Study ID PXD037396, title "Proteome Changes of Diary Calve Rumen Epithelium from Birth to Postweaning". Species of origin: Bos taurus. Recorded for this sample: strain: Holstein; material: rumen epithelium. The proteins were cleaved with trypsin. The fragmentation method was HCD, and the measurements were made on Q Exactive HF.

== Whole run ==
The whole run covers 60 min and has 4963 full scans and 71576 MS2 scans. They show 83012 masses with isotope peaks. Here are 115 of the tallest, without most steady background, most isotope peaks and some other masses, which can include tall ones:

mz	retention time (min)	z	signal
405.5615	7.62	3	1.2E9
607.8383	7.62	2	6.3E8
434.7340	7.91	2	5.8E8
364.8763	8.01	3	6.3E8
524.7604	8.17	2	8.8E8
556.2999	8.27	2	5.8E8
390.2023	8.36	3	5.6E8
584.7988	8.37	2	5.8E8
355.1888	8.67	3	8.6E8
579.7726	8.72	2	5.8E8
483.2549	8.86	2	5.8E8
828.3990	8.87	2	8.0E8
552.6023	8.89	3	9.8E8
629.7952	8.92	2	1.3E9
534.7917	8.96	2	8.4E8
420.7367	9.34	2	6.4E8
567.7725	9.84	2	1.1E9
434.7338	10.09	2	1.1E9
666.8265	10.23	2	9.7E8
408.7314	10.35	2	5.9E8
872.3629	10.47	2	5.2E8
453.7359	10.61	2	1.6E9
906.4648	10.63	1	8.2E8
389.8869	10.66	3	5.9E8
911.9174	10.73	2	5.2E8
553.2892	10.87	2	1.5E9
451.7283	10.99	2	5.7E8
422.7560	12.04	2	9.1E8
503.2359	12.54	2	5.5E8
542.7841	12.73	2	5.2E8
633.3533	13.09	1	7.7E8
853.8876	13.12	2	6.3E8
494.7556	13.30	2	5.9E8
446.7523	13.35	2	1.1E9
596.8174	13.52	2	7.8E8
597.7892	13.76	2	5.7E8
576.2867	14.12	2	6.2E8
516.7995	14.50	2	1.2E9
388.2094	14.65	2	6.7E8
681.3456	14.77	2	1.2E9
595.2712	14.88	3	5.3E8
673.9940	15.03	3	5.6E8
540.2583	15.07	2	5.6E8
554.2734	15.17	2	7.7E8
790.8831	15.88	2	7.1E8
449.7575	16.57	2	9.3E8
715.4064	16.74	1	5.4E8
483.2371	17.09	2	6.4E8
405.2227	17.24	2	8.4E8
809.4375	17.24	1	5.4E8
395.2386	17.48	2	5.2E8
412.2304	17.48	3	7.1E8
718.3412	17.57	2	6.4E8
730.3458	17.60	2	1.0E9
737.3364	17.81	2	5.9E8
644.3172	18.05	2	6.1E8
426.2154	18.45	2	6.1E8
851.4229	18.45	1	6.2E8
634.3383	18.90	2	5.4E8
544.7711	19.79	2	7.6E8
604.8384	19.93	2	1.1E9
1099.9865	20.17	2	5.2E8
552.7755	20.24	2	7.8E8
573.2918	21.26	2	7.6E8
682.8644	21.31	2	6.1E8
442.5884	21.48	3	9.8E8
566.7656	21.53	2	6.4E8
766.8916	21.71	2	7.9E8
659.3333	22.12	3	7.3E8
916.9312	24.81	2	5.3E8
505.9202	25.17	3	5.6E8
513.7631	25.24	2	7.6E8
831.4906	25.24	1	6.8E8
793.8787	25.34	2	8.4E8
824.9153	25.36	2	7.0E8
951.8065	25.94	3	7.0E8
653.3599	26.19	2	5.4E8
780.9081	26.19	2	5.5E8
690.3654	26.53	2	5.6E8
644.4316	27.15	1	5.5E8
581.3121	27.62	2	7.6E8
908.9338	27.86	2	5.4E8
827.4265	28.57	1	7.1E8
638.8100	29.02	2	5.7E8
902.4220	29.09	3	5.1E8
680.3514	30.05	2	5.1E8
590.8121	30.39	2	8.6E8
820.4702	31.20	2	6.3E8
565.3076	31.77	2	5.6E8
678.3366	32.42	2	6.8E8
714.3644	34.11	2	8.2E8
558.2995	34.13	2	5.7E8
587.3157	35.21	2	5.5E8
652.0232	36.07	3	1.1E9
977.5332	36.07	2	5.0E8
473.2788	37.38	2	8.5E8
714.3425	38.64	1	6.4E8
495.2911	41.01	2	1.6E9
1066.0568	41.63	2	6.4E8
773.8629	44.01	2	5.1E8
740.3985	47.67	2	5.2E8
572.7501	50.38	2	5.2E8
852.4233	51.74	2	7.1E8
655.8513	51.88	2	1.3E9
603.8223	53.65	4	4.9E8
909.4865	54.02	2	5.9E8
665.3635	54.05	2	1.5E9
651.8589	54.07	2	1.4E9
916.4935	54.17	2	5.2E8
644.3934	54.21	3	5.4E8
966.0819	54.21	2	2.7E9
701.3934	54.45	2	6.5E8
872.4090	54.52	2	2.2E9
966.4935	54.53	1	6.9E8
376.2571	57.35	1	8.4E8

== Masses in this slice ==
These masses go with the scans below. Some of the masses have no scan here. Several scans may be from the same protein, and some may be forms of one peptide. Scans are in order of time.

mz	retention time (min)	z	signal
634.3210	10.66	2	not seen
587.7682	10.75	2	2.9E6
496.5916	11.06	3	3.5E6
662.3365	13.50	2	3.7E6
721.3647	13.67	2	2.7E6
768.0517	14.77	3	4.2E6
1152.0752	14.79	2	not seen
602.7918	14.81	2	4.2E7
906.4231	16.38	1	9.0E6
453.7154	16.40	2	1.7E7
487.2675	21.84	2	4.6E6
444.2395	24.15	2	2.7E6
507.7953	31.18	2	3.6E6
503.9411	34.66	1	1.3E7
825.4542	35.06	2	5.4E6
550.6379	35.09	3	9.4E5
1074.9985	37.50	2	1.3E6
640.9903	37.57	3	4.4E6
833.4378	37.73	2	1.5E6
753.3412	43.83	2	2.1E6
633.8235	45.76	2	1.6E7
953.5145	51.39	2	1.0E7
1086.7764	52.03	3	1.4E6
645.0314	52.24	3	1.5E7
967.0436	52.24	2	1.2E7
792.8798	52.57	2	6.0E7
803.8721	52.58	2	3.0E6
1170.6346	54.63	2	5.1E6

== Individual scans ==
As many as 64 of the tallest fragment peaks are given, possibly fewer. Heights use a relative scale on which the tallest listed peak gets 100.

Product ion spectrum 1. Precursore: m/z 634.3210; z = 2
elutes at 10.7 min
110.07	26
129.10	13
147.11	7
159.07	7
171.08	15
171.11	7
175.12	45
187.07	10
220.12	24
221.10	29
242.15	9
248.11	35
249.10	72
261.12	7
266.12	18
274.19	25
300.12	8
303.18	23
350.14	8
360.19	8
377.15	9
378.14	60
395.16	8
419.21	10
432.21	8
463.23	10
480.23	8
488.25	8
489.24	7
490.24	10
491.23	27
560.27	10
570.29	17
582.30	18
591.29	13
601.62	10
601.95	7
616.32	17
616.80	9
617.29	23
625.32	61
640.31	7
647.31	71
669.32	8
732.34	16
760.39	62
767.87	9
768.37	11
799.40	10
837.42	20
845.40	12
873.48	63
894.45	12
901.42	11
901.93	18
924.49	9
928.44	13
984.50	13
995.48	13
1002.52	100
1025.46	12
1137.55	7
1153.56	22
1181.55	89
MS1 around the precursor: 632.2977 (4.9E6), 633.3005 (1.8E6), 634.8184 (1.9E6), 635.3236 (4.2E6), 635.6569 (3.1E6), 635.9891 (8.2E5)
Interpretation: QHELLSQEQR
Reliability: confident, 99%
From: Envoplakin (EVPL, E1B9N6)
Fragment assignments: 110.07 (immonium H); 175.12 (y1); 248.11 (b2-H2O); 249.10 (b2-NH3); 266.12 (b2); 303.18 (y2); 377.15 (b3-H2O); 378.14 (b3-NH3); 395.16 (b3); 490.24 (b4-H2O); 491.23 (b4-NH3); 560.27 (y4); 570.29 (y9++); 625.32 (parent-H2O++); 647.31 (y5); 760.39 (y6); 873.48 (y7); 984.50 (y8-H2O); 1002.52 (y8)

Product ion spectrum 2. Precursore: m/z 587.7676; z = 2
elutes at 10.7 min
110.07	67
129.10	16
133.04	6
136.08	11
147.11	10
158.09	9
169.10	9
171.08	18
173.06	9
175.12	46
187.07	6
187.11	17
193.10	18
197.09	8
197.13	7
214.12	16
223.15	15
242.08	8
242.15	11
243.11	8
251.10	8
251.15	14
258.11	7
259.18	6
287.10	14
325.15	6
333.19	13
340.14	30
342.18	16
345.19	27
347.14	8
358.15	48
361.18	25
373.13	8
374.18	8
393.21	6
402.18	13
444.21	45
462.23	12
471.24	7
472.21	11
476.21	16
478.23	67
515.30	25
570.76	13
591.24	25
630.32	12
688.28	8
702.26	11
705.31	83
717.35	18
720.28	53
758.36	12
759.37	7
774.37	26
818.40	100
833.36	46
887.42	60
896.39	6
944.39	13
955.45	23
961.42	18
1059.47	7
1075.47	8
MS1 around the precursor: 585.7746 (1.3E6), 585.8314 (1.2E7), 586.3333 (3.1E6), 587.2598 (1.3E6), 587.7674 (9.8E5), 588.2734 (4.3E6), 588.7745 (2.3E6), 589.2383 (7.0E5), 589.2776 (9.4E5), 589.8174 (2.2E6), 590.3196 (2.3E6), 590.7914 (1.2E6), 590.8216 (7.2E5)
Interpretation: VNQLEDDGER
Reliability: confident, 99%
From: Envoplakin (EVPL, E1B9N6)
Fragment assignments: 158.09 (y1-NH3); 175.12 (y1); 197.09 (b2-NH3); 214.12 (b2); 325.15 (b3-NH3); 342.18 (b3); 361.18 (y3); 472.21 (y8-H2O++); 476.21 (y4); 591.24 (y5); 702.26 (y6-H2O); 720.28 (y6); 833.36 (y7); 944.39 (y8-NH3); 961.42 (y8); 1075.47 (y9)

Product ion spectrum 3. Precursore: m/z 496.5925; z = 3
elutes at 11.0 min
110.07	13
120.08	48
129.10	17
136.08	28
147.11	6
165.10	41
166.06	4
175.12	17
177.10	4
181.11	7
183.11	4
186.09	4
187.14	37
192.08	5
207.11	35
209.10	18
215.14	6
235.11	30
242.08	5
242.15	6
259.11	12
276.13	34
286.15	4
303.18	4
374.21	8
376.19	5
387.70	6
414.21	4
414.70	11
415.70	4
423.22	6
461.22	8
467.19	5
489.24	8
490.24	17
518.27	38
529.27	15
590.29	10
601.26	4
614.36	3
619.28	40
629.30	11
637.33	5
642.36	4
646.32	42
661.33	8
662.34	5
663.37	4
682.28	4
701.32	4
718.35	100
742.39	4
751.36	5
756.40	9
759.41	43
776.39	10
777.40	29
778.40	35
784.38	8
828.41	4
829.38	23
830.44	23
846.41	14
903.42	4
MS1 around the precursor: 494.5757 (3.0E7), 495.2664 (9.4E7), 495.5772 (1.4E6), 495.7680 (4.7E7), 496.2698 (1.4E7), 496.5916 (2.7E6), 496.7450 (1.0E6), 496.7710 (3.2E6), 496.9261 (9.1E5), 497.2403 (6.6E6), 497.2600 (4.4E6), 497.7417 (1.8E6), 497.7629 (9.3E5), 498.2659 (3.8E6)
Interpretation: RAETALGGAATDAQR
Reliability: fairly confident, 90%
From: Laminin subunit gamma-2 (LAMC2, A0AAA9ST58)
Fragment assignments: 175.12 (y1); 286.15 (y2-NH3); 303.18 (y2); 374.21 (y3); 414.70 (y9-H2O++); 489.24 (y4); 529.27 (b5); 590.29 (y5); 614.36 (a6); 642.36 (b6); 661.33 (y6); 756.40 (b8); 829.38 (y9-NH3); 846.41 (y9)

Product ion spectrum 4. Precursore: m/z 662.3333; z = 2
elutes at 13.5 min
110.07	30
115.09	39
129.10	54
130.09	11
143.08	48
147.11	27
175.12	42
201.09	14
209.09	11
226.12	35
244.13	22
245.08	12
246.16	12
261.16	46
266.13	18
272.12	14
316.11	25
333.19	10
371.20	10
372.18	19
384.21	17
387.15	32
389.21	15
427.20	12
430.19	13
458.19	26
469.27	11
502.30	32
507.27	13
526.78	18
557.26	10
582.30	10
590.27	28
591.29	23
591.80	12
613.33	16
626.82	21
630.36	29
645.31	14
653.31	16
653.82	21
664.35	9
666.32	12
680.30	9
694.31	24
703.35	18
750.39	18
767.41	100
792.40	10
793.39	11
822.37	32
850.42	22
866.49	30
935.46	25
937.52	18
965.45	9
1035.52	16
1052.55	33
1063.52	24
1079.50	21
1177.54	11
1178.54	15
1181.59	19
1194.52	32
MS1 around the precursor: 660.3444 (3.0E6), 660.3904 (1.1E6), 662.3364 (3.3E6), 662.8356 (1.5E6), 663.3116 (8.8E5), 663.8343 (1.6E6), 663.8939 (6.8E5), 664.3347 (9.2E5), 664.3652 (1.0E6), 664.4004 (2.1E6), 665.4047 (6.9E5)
Interpretation: AAEDAVHQLQNK
Reliability: confident, 99%
From: Envoplakin (EVPL, E1B9N6)
Fragment assignments: 110.07 (immonium H); 115.09 (a2); 129.10 (y1-H2O); 130.09 (y1-NH3); 143.08 (b2); 147.11 (y1); 201.09 (internal AE); 244.13 (a3); 245.08 (internal ED); 261.16 (y2); 266.13 (internal HQ); 272.12 (b3); 316.11 (internal AED); 372.18 (y3-NH3); 384.21 (y6++); 387.15 (b4); 389.21 (y3); 430.19 (a5); 458.19 (b5); 469.27 (y8++); 502.30 (y4); 507.27 (internal HQLQ); 526.78 (y9++); 557.26 (b6); 582.30 (y10-H2O++); 591.29 (y10++); 613.33 (y5-NH3); 626.82 (y11++); 630.36 (y5); 653.82 (parent-NH3++); 666.32 (a7); 694.31 (b7); 750.39 (y6-NH3); 767.41 (y6); 822.37 (b8); 866.49 (y7); 935.46 (b9); 937.52 (y8); 1035.52 (y9-NH3); 1052.55 (y9); 1063.52 (b10); 1177.54 (b11); 1178.54 (b11 isotope); 1181.59 (y10)

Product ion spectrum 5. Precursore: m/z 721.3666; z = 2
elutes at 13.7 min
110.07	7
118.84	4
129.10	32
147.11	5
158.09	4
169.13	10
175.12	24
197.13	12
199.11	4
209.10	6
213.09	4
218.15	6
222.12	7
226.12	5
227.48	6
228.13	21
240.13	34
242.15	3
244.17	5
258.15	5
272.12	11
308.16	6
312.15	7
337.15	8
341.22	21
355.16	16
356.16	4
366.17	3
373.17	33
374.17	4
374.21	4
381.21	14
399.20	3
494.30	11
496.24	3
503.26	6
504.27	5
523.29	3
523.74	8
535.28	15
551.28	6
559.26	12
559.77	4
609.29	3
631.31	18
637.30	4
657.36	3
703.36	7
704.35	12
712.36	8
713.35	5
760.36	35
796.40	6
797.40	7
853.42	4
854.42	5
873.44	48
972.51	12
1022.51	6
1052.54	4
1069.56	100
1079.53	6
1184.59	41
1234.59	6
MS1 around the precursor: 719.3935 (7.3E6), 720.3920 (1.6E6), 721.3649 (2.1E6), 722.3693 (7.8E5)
Interpretation: EKDPVLEQEAQR
Reliability: confident, 99%
From: Envoplakin (EVPL, E1B9N6)
Fragment assignments: 158.09 (y1-NH3); 169.13 (internal PV-CO); 175.12 (y1); 197.13 (internal PV); 213.09 (internal DP); 240.13 (b2-H2O); 258.15 (b2); 312.15 (internal DPV); 355.16 (b3-H2O); 373.17 (b3); 374.21 (y3); 503.26 (y4); 535.28 (y9++); 551.28 (b5-H2O); 631.31 (y5); 712.36 (parent-H2O++); 760.36 (y6); 873.44 (y7); 972.51 (y8); 1052.54 (y9-NH3); 1069.56 (y9); 1184.59 (y10)

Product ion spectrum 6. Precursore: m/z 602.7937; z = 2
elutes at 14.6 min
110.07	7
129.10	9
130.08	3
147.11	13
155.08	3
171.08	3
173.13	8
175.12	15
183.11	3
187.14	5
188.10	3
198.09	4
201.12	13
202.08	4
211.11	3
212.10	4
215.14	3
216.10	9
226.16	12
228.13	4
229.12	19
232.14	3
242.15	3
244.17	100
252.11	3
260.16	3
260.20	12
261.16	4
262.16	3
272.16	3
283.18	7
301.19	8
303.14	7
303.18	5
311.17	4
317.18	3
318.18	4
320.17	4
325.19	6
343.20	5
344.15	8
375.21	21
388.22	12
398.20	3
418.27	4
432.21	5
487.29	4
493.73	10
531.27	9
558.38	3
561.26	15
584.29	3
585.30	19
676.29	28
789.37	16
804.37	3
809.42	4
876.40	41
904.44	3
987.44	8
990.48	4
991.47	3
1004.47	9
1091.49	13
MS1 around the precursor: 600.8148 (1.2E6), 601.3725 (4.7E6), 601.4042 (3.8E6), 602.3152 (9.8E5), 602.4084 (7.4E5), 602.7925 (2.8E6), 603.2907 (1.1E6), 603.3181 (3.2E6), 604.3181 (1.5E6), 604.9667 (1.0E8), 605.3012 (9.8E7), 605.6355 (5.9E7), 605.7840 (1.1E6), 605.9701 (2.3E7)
Interpretation: LSQSLDEEAGR
Reliability: confident, 99%
From: Envoplakin (EVPL, E1B9N6)
Fragment assignments: 173.13 (a2); 175.12 (y1); 183.11 (b2-H2O); 201.12 (b2); 232.14 (y2); 301.19 (a3); 303.18 (y3); 311.17 (b3-H2O); 493.73 (y9-H2O++); 561.26 (y5); 676.29 (y6); 789.37 (y7); 876.40 (y8); 987.44 (y9-NH3); 1004.47 (y9); 1091.49 (y10)

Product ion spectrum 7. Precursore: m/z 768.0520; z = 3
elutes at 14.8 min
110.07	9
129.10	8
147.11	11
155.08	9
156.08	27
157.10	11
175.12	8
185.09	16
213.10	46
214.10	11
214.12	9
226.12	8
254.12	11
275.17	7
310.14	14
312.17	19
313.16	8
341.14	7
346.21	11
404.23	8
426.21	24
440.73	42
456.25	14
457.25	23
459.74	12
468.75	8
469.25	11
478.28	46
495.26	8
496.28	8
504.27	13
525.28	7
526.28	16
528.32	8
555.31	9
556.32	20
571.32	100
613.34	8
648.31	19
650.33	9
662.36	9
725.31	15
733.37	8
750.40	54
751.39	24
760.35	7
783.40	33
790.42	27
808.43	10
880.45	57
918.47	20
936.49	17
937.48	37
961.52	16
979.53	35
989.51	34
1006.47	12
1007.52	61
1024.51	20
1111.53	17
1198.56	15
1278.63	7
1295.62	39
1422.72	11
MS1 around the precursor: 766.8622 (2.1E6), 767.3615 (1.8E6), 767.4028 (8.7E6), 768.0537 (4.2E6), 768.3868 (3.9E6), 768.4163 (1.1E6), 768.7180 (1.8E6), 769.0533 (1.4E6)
Interpretation: EPLRPSQQAPSSSGPPDPQAQK
Reliability: confident, 99%
From: Envoplakin (EVPL, E1B9N6)
Fragment assignments: 129.10 (y1-H2O); 147.11 (y1); 155.08 (internal GP); 157.10 (internal PS-CO); 185.09 (internal PS); 275.17 (y2); 310.14 (internal PPD); 341.14 (internal DPQ); 346.21 (y3); 440.73 (y8++); 457.25 (y4-NH3); 459.74 (b8-H2O++); 468.75 (b8++); 469.25 (internal RPSQ); 478.28 (b4-H2O); 495.26 (b9-H2O++); 496.28 (b4); 504.27 (b9++); 571.32 (y5); 648.31 (y13++); 662.36 (b6-H2O); 783.40 (y7); 790.42 (b7-H2O); 808.43 (b7); 880.45 (y8); 918.47 (b8-H2O); 936.49 (b8); 937.48 (y9); 979.53 (a9); 989.51 (b9-H2O); 1007.52 (b9); 1024.51 (y10); 1111.53 (y11); 1198.56 (y12); 1278.63 (b12); 1295.62 (y13); 1422.72 (b14)

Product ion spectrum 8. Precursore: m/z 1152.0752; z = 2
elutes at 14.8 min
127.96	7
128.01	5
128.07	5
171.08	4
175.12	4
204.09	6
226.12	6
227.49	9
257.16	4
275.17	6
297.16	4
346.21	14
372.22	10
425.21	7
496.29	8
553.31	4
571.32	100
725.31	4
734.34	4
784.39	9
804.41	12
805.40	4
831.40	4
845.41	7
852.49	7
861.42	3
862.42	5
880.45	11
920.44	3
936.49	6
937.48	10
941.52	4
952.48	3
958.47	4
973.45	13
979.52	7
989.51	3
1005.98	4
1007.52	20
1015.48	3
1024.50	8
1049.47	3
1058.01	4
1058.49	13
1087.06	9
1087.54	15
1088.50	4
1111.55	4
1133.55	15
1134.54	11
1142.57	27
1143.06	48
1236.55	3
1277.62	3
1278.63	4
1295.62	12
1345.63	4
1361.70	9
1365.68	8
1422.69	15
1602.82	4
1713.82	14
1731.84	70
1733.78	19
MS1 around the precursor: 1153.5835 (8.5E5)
Interpretation: EPLRPSQQAPSSSGPPDPQAQK with an M+1 precursor
Reliability: confident, 99%
From: Envoplakin (EVPL, E1B9N6)
Fragment assignments: 226.12 (internal PQ); 257.16 (y2-H2O); 275.17 (y2); 297.16 (internal QAP); 346.21 (y3); 425.21 (internal QQAP); 496.29 (b4); 571.32 (y5); 880.45 (y8); 920.44 (y9-NH3); 936.49 (b8); 937.48 (y9); 989.51 (b9-H2O); 1005.98 (b20-NH3++); 1007.52 (b9); 1024.50 (y10); 1087.06 (y21++); 1087.54 (b10-NH3); 1111.55 (y11); 1142.57 (parent-H2O++); 1143.06 (parent-NH3++); 1277.62 (y13-H2O); 1278.63 (b12); 1295.62 (y13); 1365.68 (b13); 1422.69 (b14); 1713.82 (b17-H2O); 1731.84 (b17)

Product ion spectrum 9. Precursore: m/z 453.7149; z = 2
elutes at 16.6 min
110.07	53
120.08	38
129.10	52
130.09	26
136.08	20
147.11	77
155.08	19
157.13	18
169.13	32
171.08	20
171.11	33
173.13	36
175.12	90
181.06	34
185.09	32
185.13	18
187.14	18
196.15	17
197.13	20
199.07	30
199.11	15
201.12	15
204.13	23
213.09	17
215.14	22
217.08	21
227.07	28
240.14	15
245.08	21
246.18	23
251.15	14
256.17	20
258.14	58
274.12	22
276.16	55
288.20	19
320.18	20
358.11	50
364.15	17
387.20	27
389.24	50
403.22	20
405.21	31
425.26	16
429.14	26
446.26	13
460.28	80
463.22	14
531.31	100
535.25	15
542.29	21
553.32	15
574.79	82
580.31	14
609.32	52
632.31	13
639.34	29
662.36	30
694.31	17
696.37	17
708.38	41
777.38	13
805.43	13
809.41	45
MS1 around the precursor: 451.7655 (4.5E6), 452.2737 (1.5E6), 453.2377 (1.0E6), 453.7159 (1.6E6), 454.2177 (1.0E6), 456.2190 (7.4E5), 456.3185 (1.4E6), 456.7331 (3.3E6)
Interpretation: EDMAALEK
Reliability: confident, 99%
From: Tubulin alpha-1B chain (P81947) (or a close relative)
Fragment assignments: 129.10 (y1-H2O); 130.09 (y1-NH3); 147.11 (y1); 217.08 (a2); 227.07 (b2-H2O); 245.08 (b2); 256.17 (internal AAL); 258.14 (y2-H2O); 274.12 (internal MAA); 276.16 (y2); 358.11 (b3-H2O); 389.24 (y3); 429.14 (b4-H2O); 460.28 (y4); 531.31 (y5); 662.36 (y6); 777.38 (y7)

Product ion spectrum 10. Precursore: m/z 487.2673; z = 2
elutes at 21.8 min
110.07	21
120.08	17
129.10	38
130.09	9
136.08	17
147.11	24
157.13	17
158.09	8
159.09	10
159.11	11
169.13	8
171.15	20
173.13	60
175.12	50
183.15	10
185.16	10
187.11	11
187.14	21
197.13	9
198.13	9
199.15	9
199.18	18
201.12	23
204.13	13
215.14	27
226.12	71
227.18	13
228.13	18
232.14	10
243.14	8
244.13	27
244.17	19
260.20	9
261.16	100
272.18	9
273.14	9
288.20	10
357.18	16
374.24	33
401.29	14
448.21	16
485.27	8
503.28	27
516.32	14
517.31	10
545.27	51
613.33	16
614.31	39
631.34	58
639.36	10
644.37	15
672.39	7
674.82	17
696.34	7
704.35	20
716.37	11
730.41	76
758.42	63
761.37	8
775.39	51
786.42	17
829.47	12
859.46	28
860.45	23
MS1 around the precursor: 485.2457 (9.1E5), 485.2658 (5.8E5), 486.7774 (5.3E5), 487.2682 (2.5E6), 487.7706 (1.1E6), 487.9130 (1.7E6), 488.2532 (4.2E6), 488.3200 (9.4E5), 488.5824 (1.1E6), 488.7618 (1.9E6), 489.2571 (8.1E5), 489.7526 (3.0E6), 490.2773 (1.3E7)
Interpretation: GSVVQELGGK
Reliability: confident, 99%
From: Laminin subunit gamma-2 (LAMC2, A0AAA9ST58)
Fragment assignments: 129.10 (y1-H2O); 130.09 (y1-NH3); 147.11 (y1); 187.11 (y2-NH3); 204.13 (y2); 226.12 (b3-H2O); 228.13 (internal LGG); 243.14 (y5-H2O++); 244.13 (b3); 261.16 (y3); 357.18 (internal VQE); 374.24 (y4); 485.27 (y5-H2O); 503.28 (y5); 613.33 (y6-H2O); 614.31 (y6-NH3); 631.34 (y6); 730.41 (y7); 829.47 (y8)

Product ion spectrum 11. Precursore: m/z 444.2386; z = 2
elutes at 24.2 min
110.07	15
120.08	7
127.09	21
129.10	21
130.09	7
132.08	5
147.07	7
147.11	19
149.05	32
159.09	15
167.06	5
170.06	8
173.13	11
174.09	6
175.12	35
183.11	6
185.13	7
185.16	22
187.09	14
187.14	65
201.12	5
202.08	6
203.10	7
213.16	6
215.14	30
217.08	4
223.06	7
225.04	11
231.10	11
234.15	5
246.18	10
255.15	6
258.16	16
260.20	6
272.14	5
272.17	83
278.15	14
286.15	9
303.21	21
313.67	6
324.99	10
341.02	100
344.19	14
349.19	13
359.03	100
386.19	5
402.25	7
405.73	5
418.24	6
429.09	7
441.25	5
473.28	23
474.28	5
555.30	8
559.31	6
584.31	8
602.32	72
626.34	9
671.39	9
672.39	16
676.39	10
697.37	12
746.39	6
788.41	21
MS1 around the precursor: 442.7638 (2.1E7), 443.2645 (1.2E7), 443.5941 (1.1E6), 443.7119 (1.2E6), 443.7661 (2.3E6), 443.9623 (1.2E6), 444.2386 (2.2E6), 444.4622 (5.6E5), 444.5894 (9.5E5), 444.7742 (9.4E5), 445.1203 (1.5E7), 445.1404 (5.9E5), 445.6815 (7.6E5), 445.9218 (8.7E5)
Interpretation: VWEALNR
Reliability: confident, 99%
From: Envoplakin (EVPL, E1B9N6)
Fragment assignments: 159.09 (immonium W); 175.12 (y1); 258.16 (a2); 272.14 (y2-NH3); 286.15 (b2); 402.25 (y3); 473.28 (y4); 584.31 (y5-H2O); 602.32 (y5); 788.41 (y6)

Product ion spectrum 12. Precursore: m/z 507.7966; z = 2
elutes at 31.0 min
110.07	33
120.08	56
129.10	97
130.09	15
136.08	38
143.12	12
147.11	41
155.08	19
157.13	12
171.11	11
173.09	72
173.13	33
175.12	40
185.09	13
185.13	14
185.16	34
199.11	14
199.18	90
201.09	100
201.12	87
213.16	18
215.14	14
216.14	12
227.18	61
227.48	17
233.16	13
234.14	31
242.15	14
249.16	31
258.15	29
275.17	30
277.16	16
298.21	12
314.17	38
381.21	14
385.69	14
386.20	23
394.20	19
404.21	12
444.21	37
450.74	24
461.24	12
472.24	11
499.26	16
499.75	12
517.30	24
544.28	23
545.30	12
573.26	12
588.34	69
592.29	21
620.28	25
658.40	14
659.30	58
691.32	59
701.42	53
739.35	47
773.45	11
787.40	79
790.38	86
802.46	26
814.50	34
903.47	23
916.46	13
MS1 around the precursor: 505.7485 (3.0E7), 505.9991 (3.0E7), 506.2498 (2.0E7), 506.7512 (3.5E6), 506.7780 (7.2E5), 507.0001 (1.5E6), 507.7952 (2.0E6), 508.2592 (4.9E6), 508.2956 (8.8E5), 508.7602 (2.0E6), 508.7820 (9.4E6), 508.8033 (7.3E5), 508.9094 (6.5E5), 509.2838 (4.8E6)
Interpretation: AELLALEQK
Reliability: confident, 99%
From: Envoplakin (EVPL, E1B9N6)
Fragment assignments: 129.10 (y1-H2O); 130.09 (y1-NH3); 147.11 (y1); 173.09 (a2); 201.09 (b2); 258.15 (y2-NH3); 275.17 (y2); 298.21 (internal LLA); 314.17 (b3); 386.20 (y3-H2O); 404.21 (y3); 517.30 (y4); 588.34 (y5); 701.42 (y6); 814.50 (y7)

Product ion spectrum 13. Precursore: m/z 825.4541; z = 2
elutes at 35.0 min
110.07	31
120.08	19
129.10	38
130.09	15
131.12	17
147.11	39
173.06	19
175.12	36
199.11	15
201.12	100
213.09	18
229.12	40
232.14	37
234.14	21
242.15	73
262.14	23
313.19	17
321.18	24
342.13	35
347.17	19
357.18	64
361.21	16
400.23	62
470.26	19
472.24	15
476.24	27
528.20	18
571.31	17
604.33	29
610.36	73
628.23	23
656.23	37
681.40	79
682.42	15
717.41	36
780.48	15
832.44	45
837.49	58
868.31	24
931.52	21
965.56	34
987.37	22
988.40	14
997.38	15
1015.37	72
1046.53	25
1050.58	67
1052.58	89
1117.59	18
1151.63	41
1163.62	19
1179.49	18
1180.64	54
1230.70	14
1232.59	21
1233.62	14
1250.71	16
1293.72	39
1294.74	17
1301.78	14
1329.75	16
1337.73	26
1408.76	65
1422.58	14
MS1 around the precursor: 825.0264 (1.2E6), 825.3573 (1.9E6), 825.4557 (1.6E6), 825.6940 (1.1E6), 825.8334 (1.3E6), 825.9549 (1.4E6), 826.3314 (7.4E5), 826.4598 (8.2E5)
Interpretation: DLQLQSQGVAPLPQR
Reliability: confident, 99%
From: Envoplakin (EVPL, E1B9N6)
Fragment assignments: 175.12 (y1); 201.12 (a2); 229.12 (b2); 357.18 (b3); 400.23 (y3); 470.26 (b4); 610.36 (y5); 681.40 (y6); 780.48 (y7); 837.49 (y8); 965.56 (y9); 1052.58 (y10); 1163.62 (y11-NH3); 1180.64 (y11); 1293.72 (y12)
Likely co-fragmented peptide: DGSGDSHPDFPEDADVDLKDVDK/3 at m/z 825.02, with 147.11 (y1); 173.06 (b2); 262.14 (y2); 361.21 (y3); 476.24 (y4); 604.33 (y5); 656.23 (b7); 717.41 (y6); 832.44 (y7); 868.31 (b9); 1015.37 (b10); 1046.53 (y9); 1232.59 (y11)

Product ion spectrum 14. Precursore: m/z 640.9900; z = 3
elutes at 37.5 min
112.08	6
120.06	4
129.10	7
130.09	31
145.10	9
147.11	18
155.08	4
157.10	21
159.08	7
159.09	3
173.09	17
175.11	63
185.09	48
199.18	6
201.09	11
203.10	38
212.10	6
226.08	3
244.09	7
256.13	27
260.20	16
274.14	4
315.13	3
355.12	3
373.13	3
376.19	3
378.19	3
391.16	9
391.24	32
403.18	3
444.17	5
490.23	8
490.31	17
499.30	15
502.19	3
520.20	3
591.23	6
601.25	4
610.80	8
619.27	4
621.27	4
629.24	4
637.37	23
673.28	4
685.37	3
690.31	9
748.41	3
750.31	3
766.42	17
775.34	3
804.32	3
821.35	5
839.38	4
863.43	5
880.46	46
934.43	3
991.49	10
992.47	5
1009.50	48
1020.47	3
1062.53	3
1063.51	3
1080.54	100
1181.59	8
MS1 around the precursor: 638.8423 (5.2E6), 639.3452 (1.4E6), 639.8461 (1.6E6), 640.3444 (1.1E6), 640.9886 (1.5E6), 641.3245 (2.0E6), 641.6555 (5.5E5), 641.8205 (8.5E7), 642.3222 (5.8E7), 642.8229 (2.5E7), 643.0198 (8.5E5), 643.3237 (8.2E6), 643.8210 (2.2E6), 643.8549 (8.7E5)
Interpretation: ILQQDWSDHLADPAGVR
Reliability: tentative, 60%
Competing matches: another sequence or form (tentative, 40%)
From: Envoplakin (EVPL, E1B9N6), if the peptide is right
Fragment assignments: 159.09 (immonium W); 199.18 (a2); 499.30 (y5); 685.37 (y7); 839.38 (y15-NH3++)
Likely co-fragmented peptide: TTAENEFVMLK/2 at m/z 641.82, with 147.11 (y1); 203.10 (b2); 260.20 (y2); 274.14 (b3); 391.24 (y3); 403.18 (b4); 490.31 (y4); 637.37 (y5); 766.42 (y6); 880.46 (y7); 1009.50 (y8); 1080.54 (y9); 1181.59 (y10)

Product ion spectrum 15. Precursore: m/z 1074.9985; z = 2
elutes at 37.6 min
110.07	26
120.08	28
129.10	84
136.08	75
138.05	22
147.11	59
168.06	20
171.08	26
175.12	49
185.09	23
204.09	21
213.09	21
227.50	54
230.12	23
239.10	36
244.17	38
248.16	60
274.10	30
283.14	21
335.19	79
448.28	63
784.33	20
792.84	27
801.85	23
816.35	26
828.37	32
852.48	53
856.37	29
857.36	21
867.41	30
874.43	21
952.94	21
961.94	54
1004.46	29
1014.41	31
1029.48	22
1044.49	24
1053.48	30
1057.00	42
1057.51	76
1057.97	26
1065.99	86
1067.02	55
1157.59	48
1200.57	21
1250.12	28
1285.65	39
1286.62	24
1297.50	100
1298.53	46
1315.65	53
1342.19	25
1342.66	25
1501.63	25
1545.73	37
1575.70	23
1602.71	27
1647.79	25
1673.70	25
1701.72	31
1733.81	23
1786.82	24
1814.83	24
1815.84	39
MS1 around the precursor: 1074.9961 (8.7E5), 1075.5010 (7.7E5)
Interpretation: AASADSTTEGTPADGFTVLSTK with a sodium ion in place of a proton (+21.982 Da) (unlocalised)
Reliability: fairly confident, 90%
From: Core histone macro-H2A (MACROH2A1, A0A3Q1LZ47)
Fragment assignments: 120.08 (immonium F); 129.10 (y1-H2O); 147.11 (y1); 230.12 (b3); 248.16 (y2); 274.10 (internal SAD); 283.14 (b4-H2O); 335.19 (y3); 448.28 (y4); 816.35 (b9-H2O); 852.48 (y8); 867.41 (y17++); 1065.99 (parent-H2O++); 1157.59 (y11); 1297.50 (b14); 1315.65 (y13); 1501.63 (b16); 1545.73 (y15); 1701.72 (b18); 1733.81 (y17); 1786.82 (a19); 1814.83 (b19); 1815.84 (b19 isotope)

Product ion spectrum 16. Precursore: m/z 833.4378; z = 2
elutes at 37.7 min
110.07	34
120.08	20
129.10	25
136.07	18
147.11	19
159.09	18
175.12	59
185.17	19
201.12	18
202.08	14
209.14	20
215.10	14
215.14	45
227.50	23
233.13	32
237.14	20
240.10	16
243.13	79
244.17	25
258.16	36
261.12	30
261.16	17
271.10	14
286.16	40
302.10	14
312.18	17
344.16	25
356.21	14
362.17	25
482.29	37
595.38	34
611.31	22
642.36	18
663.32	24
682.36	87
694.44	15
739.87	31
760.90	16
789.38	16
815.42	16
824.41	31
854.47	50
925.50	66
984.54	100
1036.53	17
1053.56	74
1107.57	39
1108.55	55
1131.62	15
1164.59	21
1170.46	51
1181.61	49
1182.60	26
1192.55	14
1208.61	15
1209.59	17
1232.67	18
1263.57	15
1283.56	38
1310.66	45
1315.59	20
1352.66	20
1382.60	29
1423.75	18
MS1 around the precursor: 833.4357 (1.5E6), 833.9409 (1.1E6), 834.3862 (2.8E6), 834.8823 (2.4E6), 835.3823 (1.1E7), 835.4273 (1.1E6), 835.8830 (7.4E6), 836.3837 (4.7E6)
Interpretation: ELLEQQAC(cam)VLGLHR
Reliability: confident, 99%
From: Envoplakin (EVPL, E1B9N6)
Fragment assignments: 110.07 (immonium H); 175.12 (y1); 215.14 (a2); 243.13 (b2); 312.18 (y2); 356.21 (b3); 482.29 (y4); 694.44 (y6); 854.47 (y7); 925.50 (y8); 1036.53 (y9-NH3); 1053.56 (y9); 1164.59 (y10-NH3); 1181.61 (y10); 1310.66 (y11); 1423.75 (y12)

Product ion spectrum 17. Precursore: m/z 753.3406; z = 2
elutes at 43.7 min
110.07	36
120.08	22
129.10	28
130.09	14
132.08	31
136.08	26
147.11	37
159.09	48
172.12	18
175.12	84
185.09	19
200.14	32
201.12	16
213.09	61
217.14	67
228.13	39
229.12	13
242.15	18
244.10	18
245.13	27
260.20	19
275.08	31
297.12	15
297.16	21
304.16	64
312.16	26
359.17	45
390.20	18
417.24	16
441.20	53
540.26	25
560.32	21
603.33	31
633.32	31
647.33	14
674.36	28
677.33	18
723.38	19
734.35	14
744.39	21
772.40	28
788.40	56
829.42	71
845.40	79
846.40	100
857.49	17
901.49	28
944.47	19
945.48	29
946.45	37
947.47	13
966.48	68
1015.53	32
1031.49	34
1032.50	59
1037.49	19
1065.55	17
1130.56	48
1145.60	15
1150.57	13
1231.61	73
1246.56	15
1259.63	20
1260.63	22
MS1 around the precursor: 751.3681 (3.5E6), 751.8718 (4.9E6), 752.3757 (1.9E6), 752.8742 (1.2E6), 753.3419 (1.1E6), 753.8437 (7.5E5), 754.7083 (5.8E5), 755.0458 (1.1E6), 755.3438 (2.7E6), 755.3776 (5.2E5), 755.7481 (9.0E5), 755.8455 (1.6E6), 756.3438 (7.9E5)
Interpretation: NC(cam)TDNLNAWLER
Reliability: confident, 99%
From: Envoplakin (EVPL, E1B9N6)
Fragment assignments: 159.09 (immonium W); 175.12 (y1); 275.08 (b2); 304.16 (y2); 417.24 (y3); 603.33 (y4); 674.36 (y5); 788.40 (y6); 901.49 (y7); 1015.53 (y8); 1130.56 (y9); 1231.61 (y10)
Likely co-fragmented peptide: MINLSVPDTIDER/2 at m/z 751.88, with 245.13 (b2); 359.17 (b3); 633.32 (y5); 845.40 (y7); 944.47 (y8)

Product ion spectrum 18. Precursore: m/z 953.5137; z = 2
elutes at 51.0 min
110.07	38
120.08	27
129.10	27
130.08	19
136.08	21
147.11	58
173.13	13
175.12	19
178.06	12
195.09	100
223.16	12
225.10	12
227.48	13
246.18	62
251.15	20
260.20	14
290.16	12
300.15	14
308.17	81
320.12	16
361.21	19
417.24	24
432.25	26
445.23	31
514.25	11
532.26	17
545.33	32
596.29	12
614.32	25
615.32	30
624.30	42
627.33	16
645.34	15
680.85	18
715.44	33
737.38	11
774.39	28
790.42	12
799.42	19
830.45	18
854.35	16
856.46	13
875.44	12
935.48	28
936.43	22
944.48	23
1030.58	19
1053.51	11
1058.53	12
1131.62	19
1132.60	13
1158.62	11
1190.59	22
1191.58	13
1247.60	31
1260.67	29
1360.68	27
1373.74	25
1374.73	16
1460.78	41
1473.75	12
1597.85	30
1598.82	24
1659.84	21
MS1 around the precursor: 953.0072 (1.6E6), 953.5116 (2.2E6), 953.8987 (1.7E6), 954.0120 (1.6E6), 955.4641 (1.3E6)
Interpretation: GHLHSLETSIDGILADVK with an M+1 precursor
Reliability: confident, 99%
From: Laminin subunit gamma-2 (LAMC2, A0AAA9ST58)
Fragment assignments: 110.07 (immonium H); 129.10 (y1-H2O); 130.08 (y1-NH3); 147.11 (y1); 195.09 (b2); 223.16 (internal HL-CO); 225.10 (internal HS); 246.18 (y2); 251.15 (internal HL); 290.16 (b3-H2O); 300.15 (internal LAD); 308.17 (b3); 361.21 (y3); 417.24 (a4); 432.25 (y4); 445.23 (b4); 514.25 (b5-H2O); 532.26 (b5); 545.33 (y5); 624.30 (b12++); 627.33 (b6-H2O); 645.34 (b6); 680.85 (b13++); 715.44 (y7); 737.38 (b14++); 774.39 (b7); 790.42 (y15-H2O++); 799.42 (y15++); 875.44 (b8); 944.48 (parent-NH3++); 1030.58 (y10); 1131.62 (y11); 1190.59 (b11); 1247.60 (b12); 1260.67 (y12); 1360.68 (b13); 1373.74 (y13); 1460.78 (y14); 1473.75 (b14); 1597.85 (y15); 1659.84 (b16)

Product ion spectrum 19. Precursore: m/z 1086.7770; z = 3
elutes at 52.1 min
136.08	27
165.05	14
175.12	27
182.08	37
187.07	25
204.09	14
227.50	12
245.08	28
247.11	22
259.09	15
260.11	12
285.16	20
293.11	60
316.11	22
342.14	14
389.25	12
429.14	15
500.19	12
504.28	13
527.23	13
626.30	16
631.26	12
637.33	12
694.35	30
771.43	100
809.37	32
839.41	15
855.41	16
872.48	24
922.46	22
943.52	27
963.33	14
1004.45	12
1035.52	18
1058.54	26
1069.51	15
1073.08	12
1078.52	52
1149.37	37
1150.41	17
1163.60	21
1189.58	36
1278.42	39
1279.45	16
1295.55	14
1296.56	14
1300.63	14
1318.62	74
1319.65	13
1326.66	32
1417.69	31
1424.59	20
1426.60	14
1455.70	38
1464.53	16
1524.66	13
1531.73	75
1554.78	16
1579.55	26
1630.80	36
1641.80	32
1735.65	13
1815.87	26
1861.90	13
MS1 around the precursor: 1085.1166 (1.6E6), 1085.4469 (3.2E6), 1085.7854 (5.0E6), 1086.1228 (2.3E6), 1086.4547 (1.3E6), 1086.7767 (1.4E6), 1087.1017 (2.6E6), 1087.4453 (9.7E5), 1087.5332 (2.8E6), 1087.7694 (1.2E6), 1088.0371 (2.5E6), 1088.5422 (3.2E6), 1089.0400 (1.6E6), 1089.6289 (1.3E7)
Interpretation: EDMAALEKDYEEVGVDSVEGEGEEEGEEY, carrying a sodium ion in place of a proton (+21.982 Da) at an undetermined site
Reliability: tentative, 40%
Competing matches: another sequence or form (tentative, 60%)
From: Tubulin alpha-1B chain (P81947), if the peptide is right
Fragment assignments: 136.08 (immonium Y); 182.08 (y1); 245.08 (b2); 293.11 (y2-H2O); 316.11 (internal EGE); 429.14 (b4-H2O); 500.19 (b5-H2O); 631.26 (b6); 963.33 (y8); 1149.37 (y10); 1278.42 (y11); 1295.55 (b11); 1296.56 (b11 isotope); 1424.59 (b12); 1464.53 (y13); 1579.55 (y14); 1735.65 (y16)

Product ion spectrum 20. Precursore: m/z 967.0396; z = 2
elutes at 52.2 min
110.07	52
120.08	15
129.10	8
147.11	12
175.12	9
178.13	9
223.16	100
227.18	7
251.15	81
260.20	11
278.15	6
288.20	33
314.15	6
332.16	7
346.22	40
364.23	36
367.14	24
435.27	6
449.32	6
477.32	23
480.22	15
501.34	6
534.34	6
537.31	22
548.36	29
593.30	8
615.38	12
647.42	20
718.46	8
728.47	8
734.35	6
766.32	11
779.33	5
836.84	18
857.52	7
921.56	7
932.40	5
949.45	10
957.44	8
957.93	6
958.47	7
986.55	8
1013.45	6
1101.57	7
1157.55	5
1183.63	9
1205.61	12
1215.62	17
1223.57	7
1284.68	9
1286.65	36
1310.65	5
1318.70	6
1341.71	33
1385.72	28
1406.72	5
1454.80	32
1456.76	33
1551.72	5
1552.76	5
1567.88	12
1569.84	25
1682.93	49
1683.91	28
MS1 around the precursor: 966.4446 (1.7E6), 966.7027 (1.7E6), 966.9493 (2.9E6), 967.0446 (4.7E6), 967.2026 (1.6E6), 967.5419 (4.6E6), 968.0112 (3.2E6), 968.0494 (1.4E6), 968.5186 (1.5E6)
Interpretation: HILLAVANDEELNQLLK
Reliability: confident, 99%
From: Core histone macro-H2A (MACROH2A1, A0A3Q1LZ47)
Fragment assignments: 110.07 (immonium H); 129.10 (y1-H2O); 147.11 (y1); 223.16 (a2); 227.18 (internal IL); 251.15 (b2); 260.20 (y2); 346.22 (b3-H2O); 364.23 (b3); 449.32 (a4); 477.32 (b4); 501.34 (y4); 548.36 (b5); 615.38 (y5); 647.42 (b6); 718.46 (b7); 728.47 (y6); 857.52 (y7); 986.55 (y8); 1101.57 (y9); 1205.61 (b11); 1215.62 (y10); 1286.65 (y11); 1318.70 (b12); 1385.72 (y12); 1456.76 (y13); 1569.84 (y14); 1682.93 (y15)
Likely co-fragmented peptide: DNHLLGTFDLTGIPPAPR/2 at m/z 967.51, with 175.12 (y1); 367.14 (b3); 480.22 (b4); 537.31 (y5); 593.30 (b5); 1341.71 (y13); 1454.80 (y14); 1567.88 (y15)

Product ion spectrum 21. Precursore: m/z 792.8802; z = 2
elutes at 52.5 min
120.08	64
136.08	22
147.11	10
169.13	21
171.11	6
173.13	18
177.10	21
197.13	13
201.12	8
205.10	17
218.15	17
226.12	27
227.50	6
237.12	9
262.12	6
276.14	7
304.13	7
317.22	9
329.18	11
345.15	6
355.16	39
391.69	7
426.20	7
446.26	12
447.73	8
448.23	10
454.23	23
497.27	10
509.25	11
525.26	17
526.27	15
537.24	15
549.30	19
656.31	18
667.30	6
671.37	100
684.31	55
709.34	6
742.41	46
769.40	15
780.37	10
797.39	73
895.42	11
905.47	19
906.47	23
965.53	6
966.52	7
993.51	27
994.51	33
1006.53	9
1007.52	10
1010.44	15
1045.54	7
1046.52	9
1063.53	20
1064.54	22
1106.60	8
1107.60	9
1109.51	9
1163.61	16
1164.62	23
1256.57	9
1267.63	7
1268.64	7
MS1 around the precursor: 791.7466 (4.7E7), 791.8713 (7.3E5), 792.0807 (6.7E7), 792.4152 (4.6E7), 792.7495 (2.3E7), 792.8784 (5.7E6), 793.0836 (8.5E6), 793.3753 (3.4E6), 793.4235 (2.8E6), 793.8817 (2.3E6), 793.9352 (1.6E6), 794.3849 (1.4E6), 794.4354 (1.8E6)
Interpretation: SIQFVDWC(cam)PTGFK
Reliability: confident, 99%
From: Tubulin alpha-1B chain (P81947) (or a close relative)
Fragment assignments: 120.08 (immonium F); 147.11 (y1); 173.13 (a2); 201.12 (b2); 329.18 (b3); 549.30 (y5); 684.31 (y11-NH3++); 709.34 (y6); 895.42 (y7); 1010.44 (y8); 1109.51 (y9); 1256.57 (y10)
Likely co-fragmented peptide: LNDGHFIPVLGFGTYAPQEVAK/3 at m/z 791.75, with 218.15 (y2); 317.22 (y3); 446.26 (y4); 537.24 (b5); 671.37 (y6); 742.41 (y7); 797.39 (b7); 905.47 (y8); 1006.53 (y9); 1106.60 (b10); 1267.63 (y12)

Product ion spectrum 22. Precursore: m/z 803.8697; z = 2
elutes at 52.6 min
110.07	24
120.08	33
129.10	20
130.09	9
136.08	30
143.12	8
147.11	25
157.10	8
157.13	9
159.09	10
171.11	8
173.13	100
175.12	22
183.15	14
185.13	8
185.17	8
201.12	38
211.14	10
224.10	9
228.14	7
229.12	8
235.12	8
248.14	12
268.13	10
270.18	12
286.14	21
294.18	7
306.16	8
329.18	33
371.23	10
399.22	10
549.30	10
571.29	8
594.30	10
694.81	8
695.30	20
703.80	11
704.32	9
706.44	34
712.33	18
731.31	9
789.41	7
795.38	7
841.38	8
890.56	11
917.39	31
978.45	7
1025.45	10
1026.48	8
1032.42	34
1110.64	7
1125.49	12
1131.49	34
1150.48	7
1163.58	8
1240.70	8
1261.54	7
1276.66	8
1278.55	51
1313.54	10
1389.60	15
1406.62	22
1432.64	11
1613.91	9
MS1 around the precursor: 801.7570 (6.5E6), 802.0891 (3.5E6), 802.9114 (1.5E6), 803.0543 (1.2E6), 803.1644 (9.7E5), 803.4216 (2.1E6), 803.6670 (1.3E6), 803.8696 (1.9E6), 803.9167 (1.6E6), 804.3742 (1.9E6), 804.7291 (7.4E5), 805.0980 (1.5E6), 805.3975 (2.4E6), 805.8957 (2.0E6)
Against scan 21, this peptide measures about 21.98 Da heavier. The peaks in common include scan 21's b2, b3, y1 and y5. Moved by the same mass: scan 21's y8 to 1032.42, y9 to 1131.49, y10 to 1278.55.
Interpretation: SIQFVDWC(cam)PTGFK with a sodium ion in place of a proton (+21.982 Da); the site is not settled
Reliability: fairly confident, 90%
From: Tubulin alpha-1B chain (P81947) (or a close relative)
Fragment assignments: 120.08 (immonium F); 129.10 (y1-H2O); 130.09 (y1-NH3); 147.11 (y1); 159.09 (immonium W); 173.13 (a2); 201.12 (b2); 294.18 (y2); 329.18 (b3); 549.30 (y5); 695.30 (b6-NH3); 712.33 (b6); 1032.42 (y8); 1131.49 (y9); 1261.54 (y10-NH3); 1278.55 (y10); 1389.60 (y11-NH3); 1406.62 (y11)

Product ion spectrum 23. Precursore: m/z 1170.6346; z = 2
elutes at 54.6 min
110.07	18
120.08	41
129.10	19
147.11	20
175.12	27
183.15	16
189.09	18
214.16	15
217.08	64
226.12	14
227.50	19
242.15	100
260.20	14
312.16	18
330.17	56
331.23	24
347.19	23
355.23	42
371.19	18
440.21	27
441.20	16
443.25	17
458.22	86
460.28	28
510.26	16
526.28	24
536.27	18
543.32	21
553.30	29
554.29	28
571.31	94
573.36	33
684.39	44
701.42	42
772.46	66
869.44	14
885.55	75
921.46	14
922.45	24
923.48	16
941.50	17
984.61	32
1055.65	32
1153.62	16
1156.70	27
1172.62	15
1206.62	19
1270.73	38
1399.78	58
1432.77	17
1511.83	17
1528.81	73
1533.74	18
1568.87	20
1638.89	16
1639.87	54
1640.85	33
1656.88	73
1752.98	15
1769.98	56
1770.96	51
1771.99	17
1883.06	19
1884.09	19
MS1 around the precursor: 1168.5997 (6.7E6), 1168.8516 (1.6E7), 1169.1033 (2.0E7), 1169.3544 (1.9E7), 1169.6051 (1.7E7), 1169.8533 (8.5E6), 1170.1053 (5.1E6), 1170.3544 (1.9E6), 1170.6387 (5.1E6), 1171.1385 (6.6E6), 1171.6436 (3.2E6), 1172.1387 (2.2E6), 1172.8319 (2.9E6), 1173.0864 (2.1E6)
Interpretation: SELQLLQEENTAVLAQLEALK
Reliability: confident, 99%
From: Envoplakin (EVPL, E1B9N6)
Fragment assignments: 129.10 (y1-H2O); 147.11 (y1); 189.09 (a2); 214.16 (internal LQ-CO); 217.08 (b2); 242.15 (internal LQ); 260.20 (y2); 312.16 (b3-H2O); 330.17 (b3); 331.23 (y3); 355.23 (internal LQL); 371.19 (internal ELQ); 440.21 (b4-H2O); 441.20 (b4-NH3); 443.25 (y4-NH3); 458.22 (b4); 460.28 (y4); 543.32 (a5); 553.30 (b5-H2O); 554.29 (b5-NH3); 571.31 (b5); 573.36 (y5); 684.39 (b6); 701.42 (y6); 772.46 (y7); 885.55 (y8); 923.48 (b8-H2O); 941.50 (b8); 984.61 (y9); 1055.65 (y10); 1156.70 (y11); 1270.73 (y12); 1399.78 (y13); 1528.81 (y14); 1638.89 (y15-H2O); 1639.87 (b15); 1656.88 (y15); 1769.98 (y16); 1883.06 (y17)

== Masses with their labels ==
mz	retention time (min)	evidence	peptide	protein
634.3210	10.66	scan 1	QHELLSQEQR	EVPL
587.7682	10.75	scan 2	VNQLEDDGER	EVPL
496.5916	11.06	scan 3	RAETALGGAATDAQR	LAMC2
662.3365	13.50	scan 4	AAEDAVHQLQNK	EVPL
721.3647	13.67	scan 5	EKDPVLEQEAQR	EVPL
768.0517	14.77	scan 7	EPLRPSQQAPSSSGPPDPQAQK	EVPL
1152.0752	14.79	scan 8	EPLRPSQQAPSSSGPPDPQAQK with an M+1 precursor	EVPL
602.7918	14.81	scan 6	LSQSLDEEAGR	EVPL
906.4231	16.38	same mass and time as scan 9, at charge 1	EDMAALEK	Tubulin alpha-1B chain (P81947) (or a close relative)
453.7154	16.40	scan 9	EDMAALEK	Tubulin alpha-1B chain (P81947) (or a close relative)
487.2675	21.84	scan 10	GSVVQELGGK	LAMC2
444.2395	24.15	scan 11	VWEALNR	EVPL
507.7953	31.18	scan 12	AELLALEQK	EVPL
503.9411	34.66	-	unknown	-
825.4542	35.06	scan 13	DLQLQSQGVAPLPQR	EVPL
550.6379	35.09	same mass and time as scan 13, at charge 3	DLQLQSQGVAPLPQR	EVPL
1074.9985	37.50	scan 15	AASADSTTEGTPADGFTVLSTK, carrying a sodium ion in place of a proton (+21.982 Da) at an undetermined site	MACROH2A1
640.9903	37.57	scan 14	ILQQDWSDHLADPAGVR (uncertain)	EVPL, if the peptide is right
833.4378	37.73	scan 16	ELLEQQAC(cam)VLGLHR	EVPL
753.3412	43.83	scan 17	NC(cam)TDNLNAWLER	EVPL
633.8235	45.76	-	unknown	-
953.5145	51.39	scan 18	GHLHSLETSIDGILADVK with an M+1 precursor	LAMC2
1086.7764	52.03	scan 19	EDMAALEKDYEEVGVDSVEGEGEEEGEEY with a sodium ion in place of a proton (+21.982 Da); the site is not settled (only a guess)	Tubulin alpha-1B chain (P81947), if the peptide is right
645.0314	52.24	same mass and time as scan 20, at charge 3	HILLAVANDEELNQLLK	MACROH2A1
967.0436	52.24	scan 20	HILLAVANDEELNQLLK	MACROH2A1
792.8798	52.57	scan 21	SIQFVDWC(cam)PTGFK	Tubulin alpha-1B chain (P81947) (or a close relative)
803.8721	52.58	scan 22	SIQFVDWC(cam)PTGFK, carrying a sodium ion in place of a proton (+21.982 Da) at an undetermined site	Tubulin alpha-1B chain (P81947) (or a close relative)
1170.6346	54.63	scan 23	SELQLLQEENTAVLAQLEALK	EVPL

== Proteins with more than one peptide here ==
- Scans 1, 2, 4, 5, 6, 7, 8, 11, 12, 13, 16, 17 and 23: 12 peptides of Envoplakin (EVPL, E1B9N6). These scans cover residues 273-292, 394-408, 499-520, 675-688, 751-762, 1031-1060, 1315-1326, 1340-1351, 1375-1385 and 1523-1529 of its 2017 residues. Scan 14 may belong here too.
- Scans 3, 10 and 18: 3 peptides of Laminin subunit gamma-2 (LAMC2, A0AAA9ST58). These scans cover residues 809-818, 990-1004 and 1152-1169 of its 1191 residues.
- Scans 9, 21 and 22: 2 peptides of Tubulin alpha-1B chain (P81947). These scans cover residues 340-352 and 423-430 of its 451 residues. Each could also come from a close relative. Scan 19 may belong here too.
- Scans 15 and 20: 2 peptides of Core histone macro-H2A (MACROH2A1, A0A3Q1LZ47). These scans cover residues 80-96 and 168-189 of its 369 residues.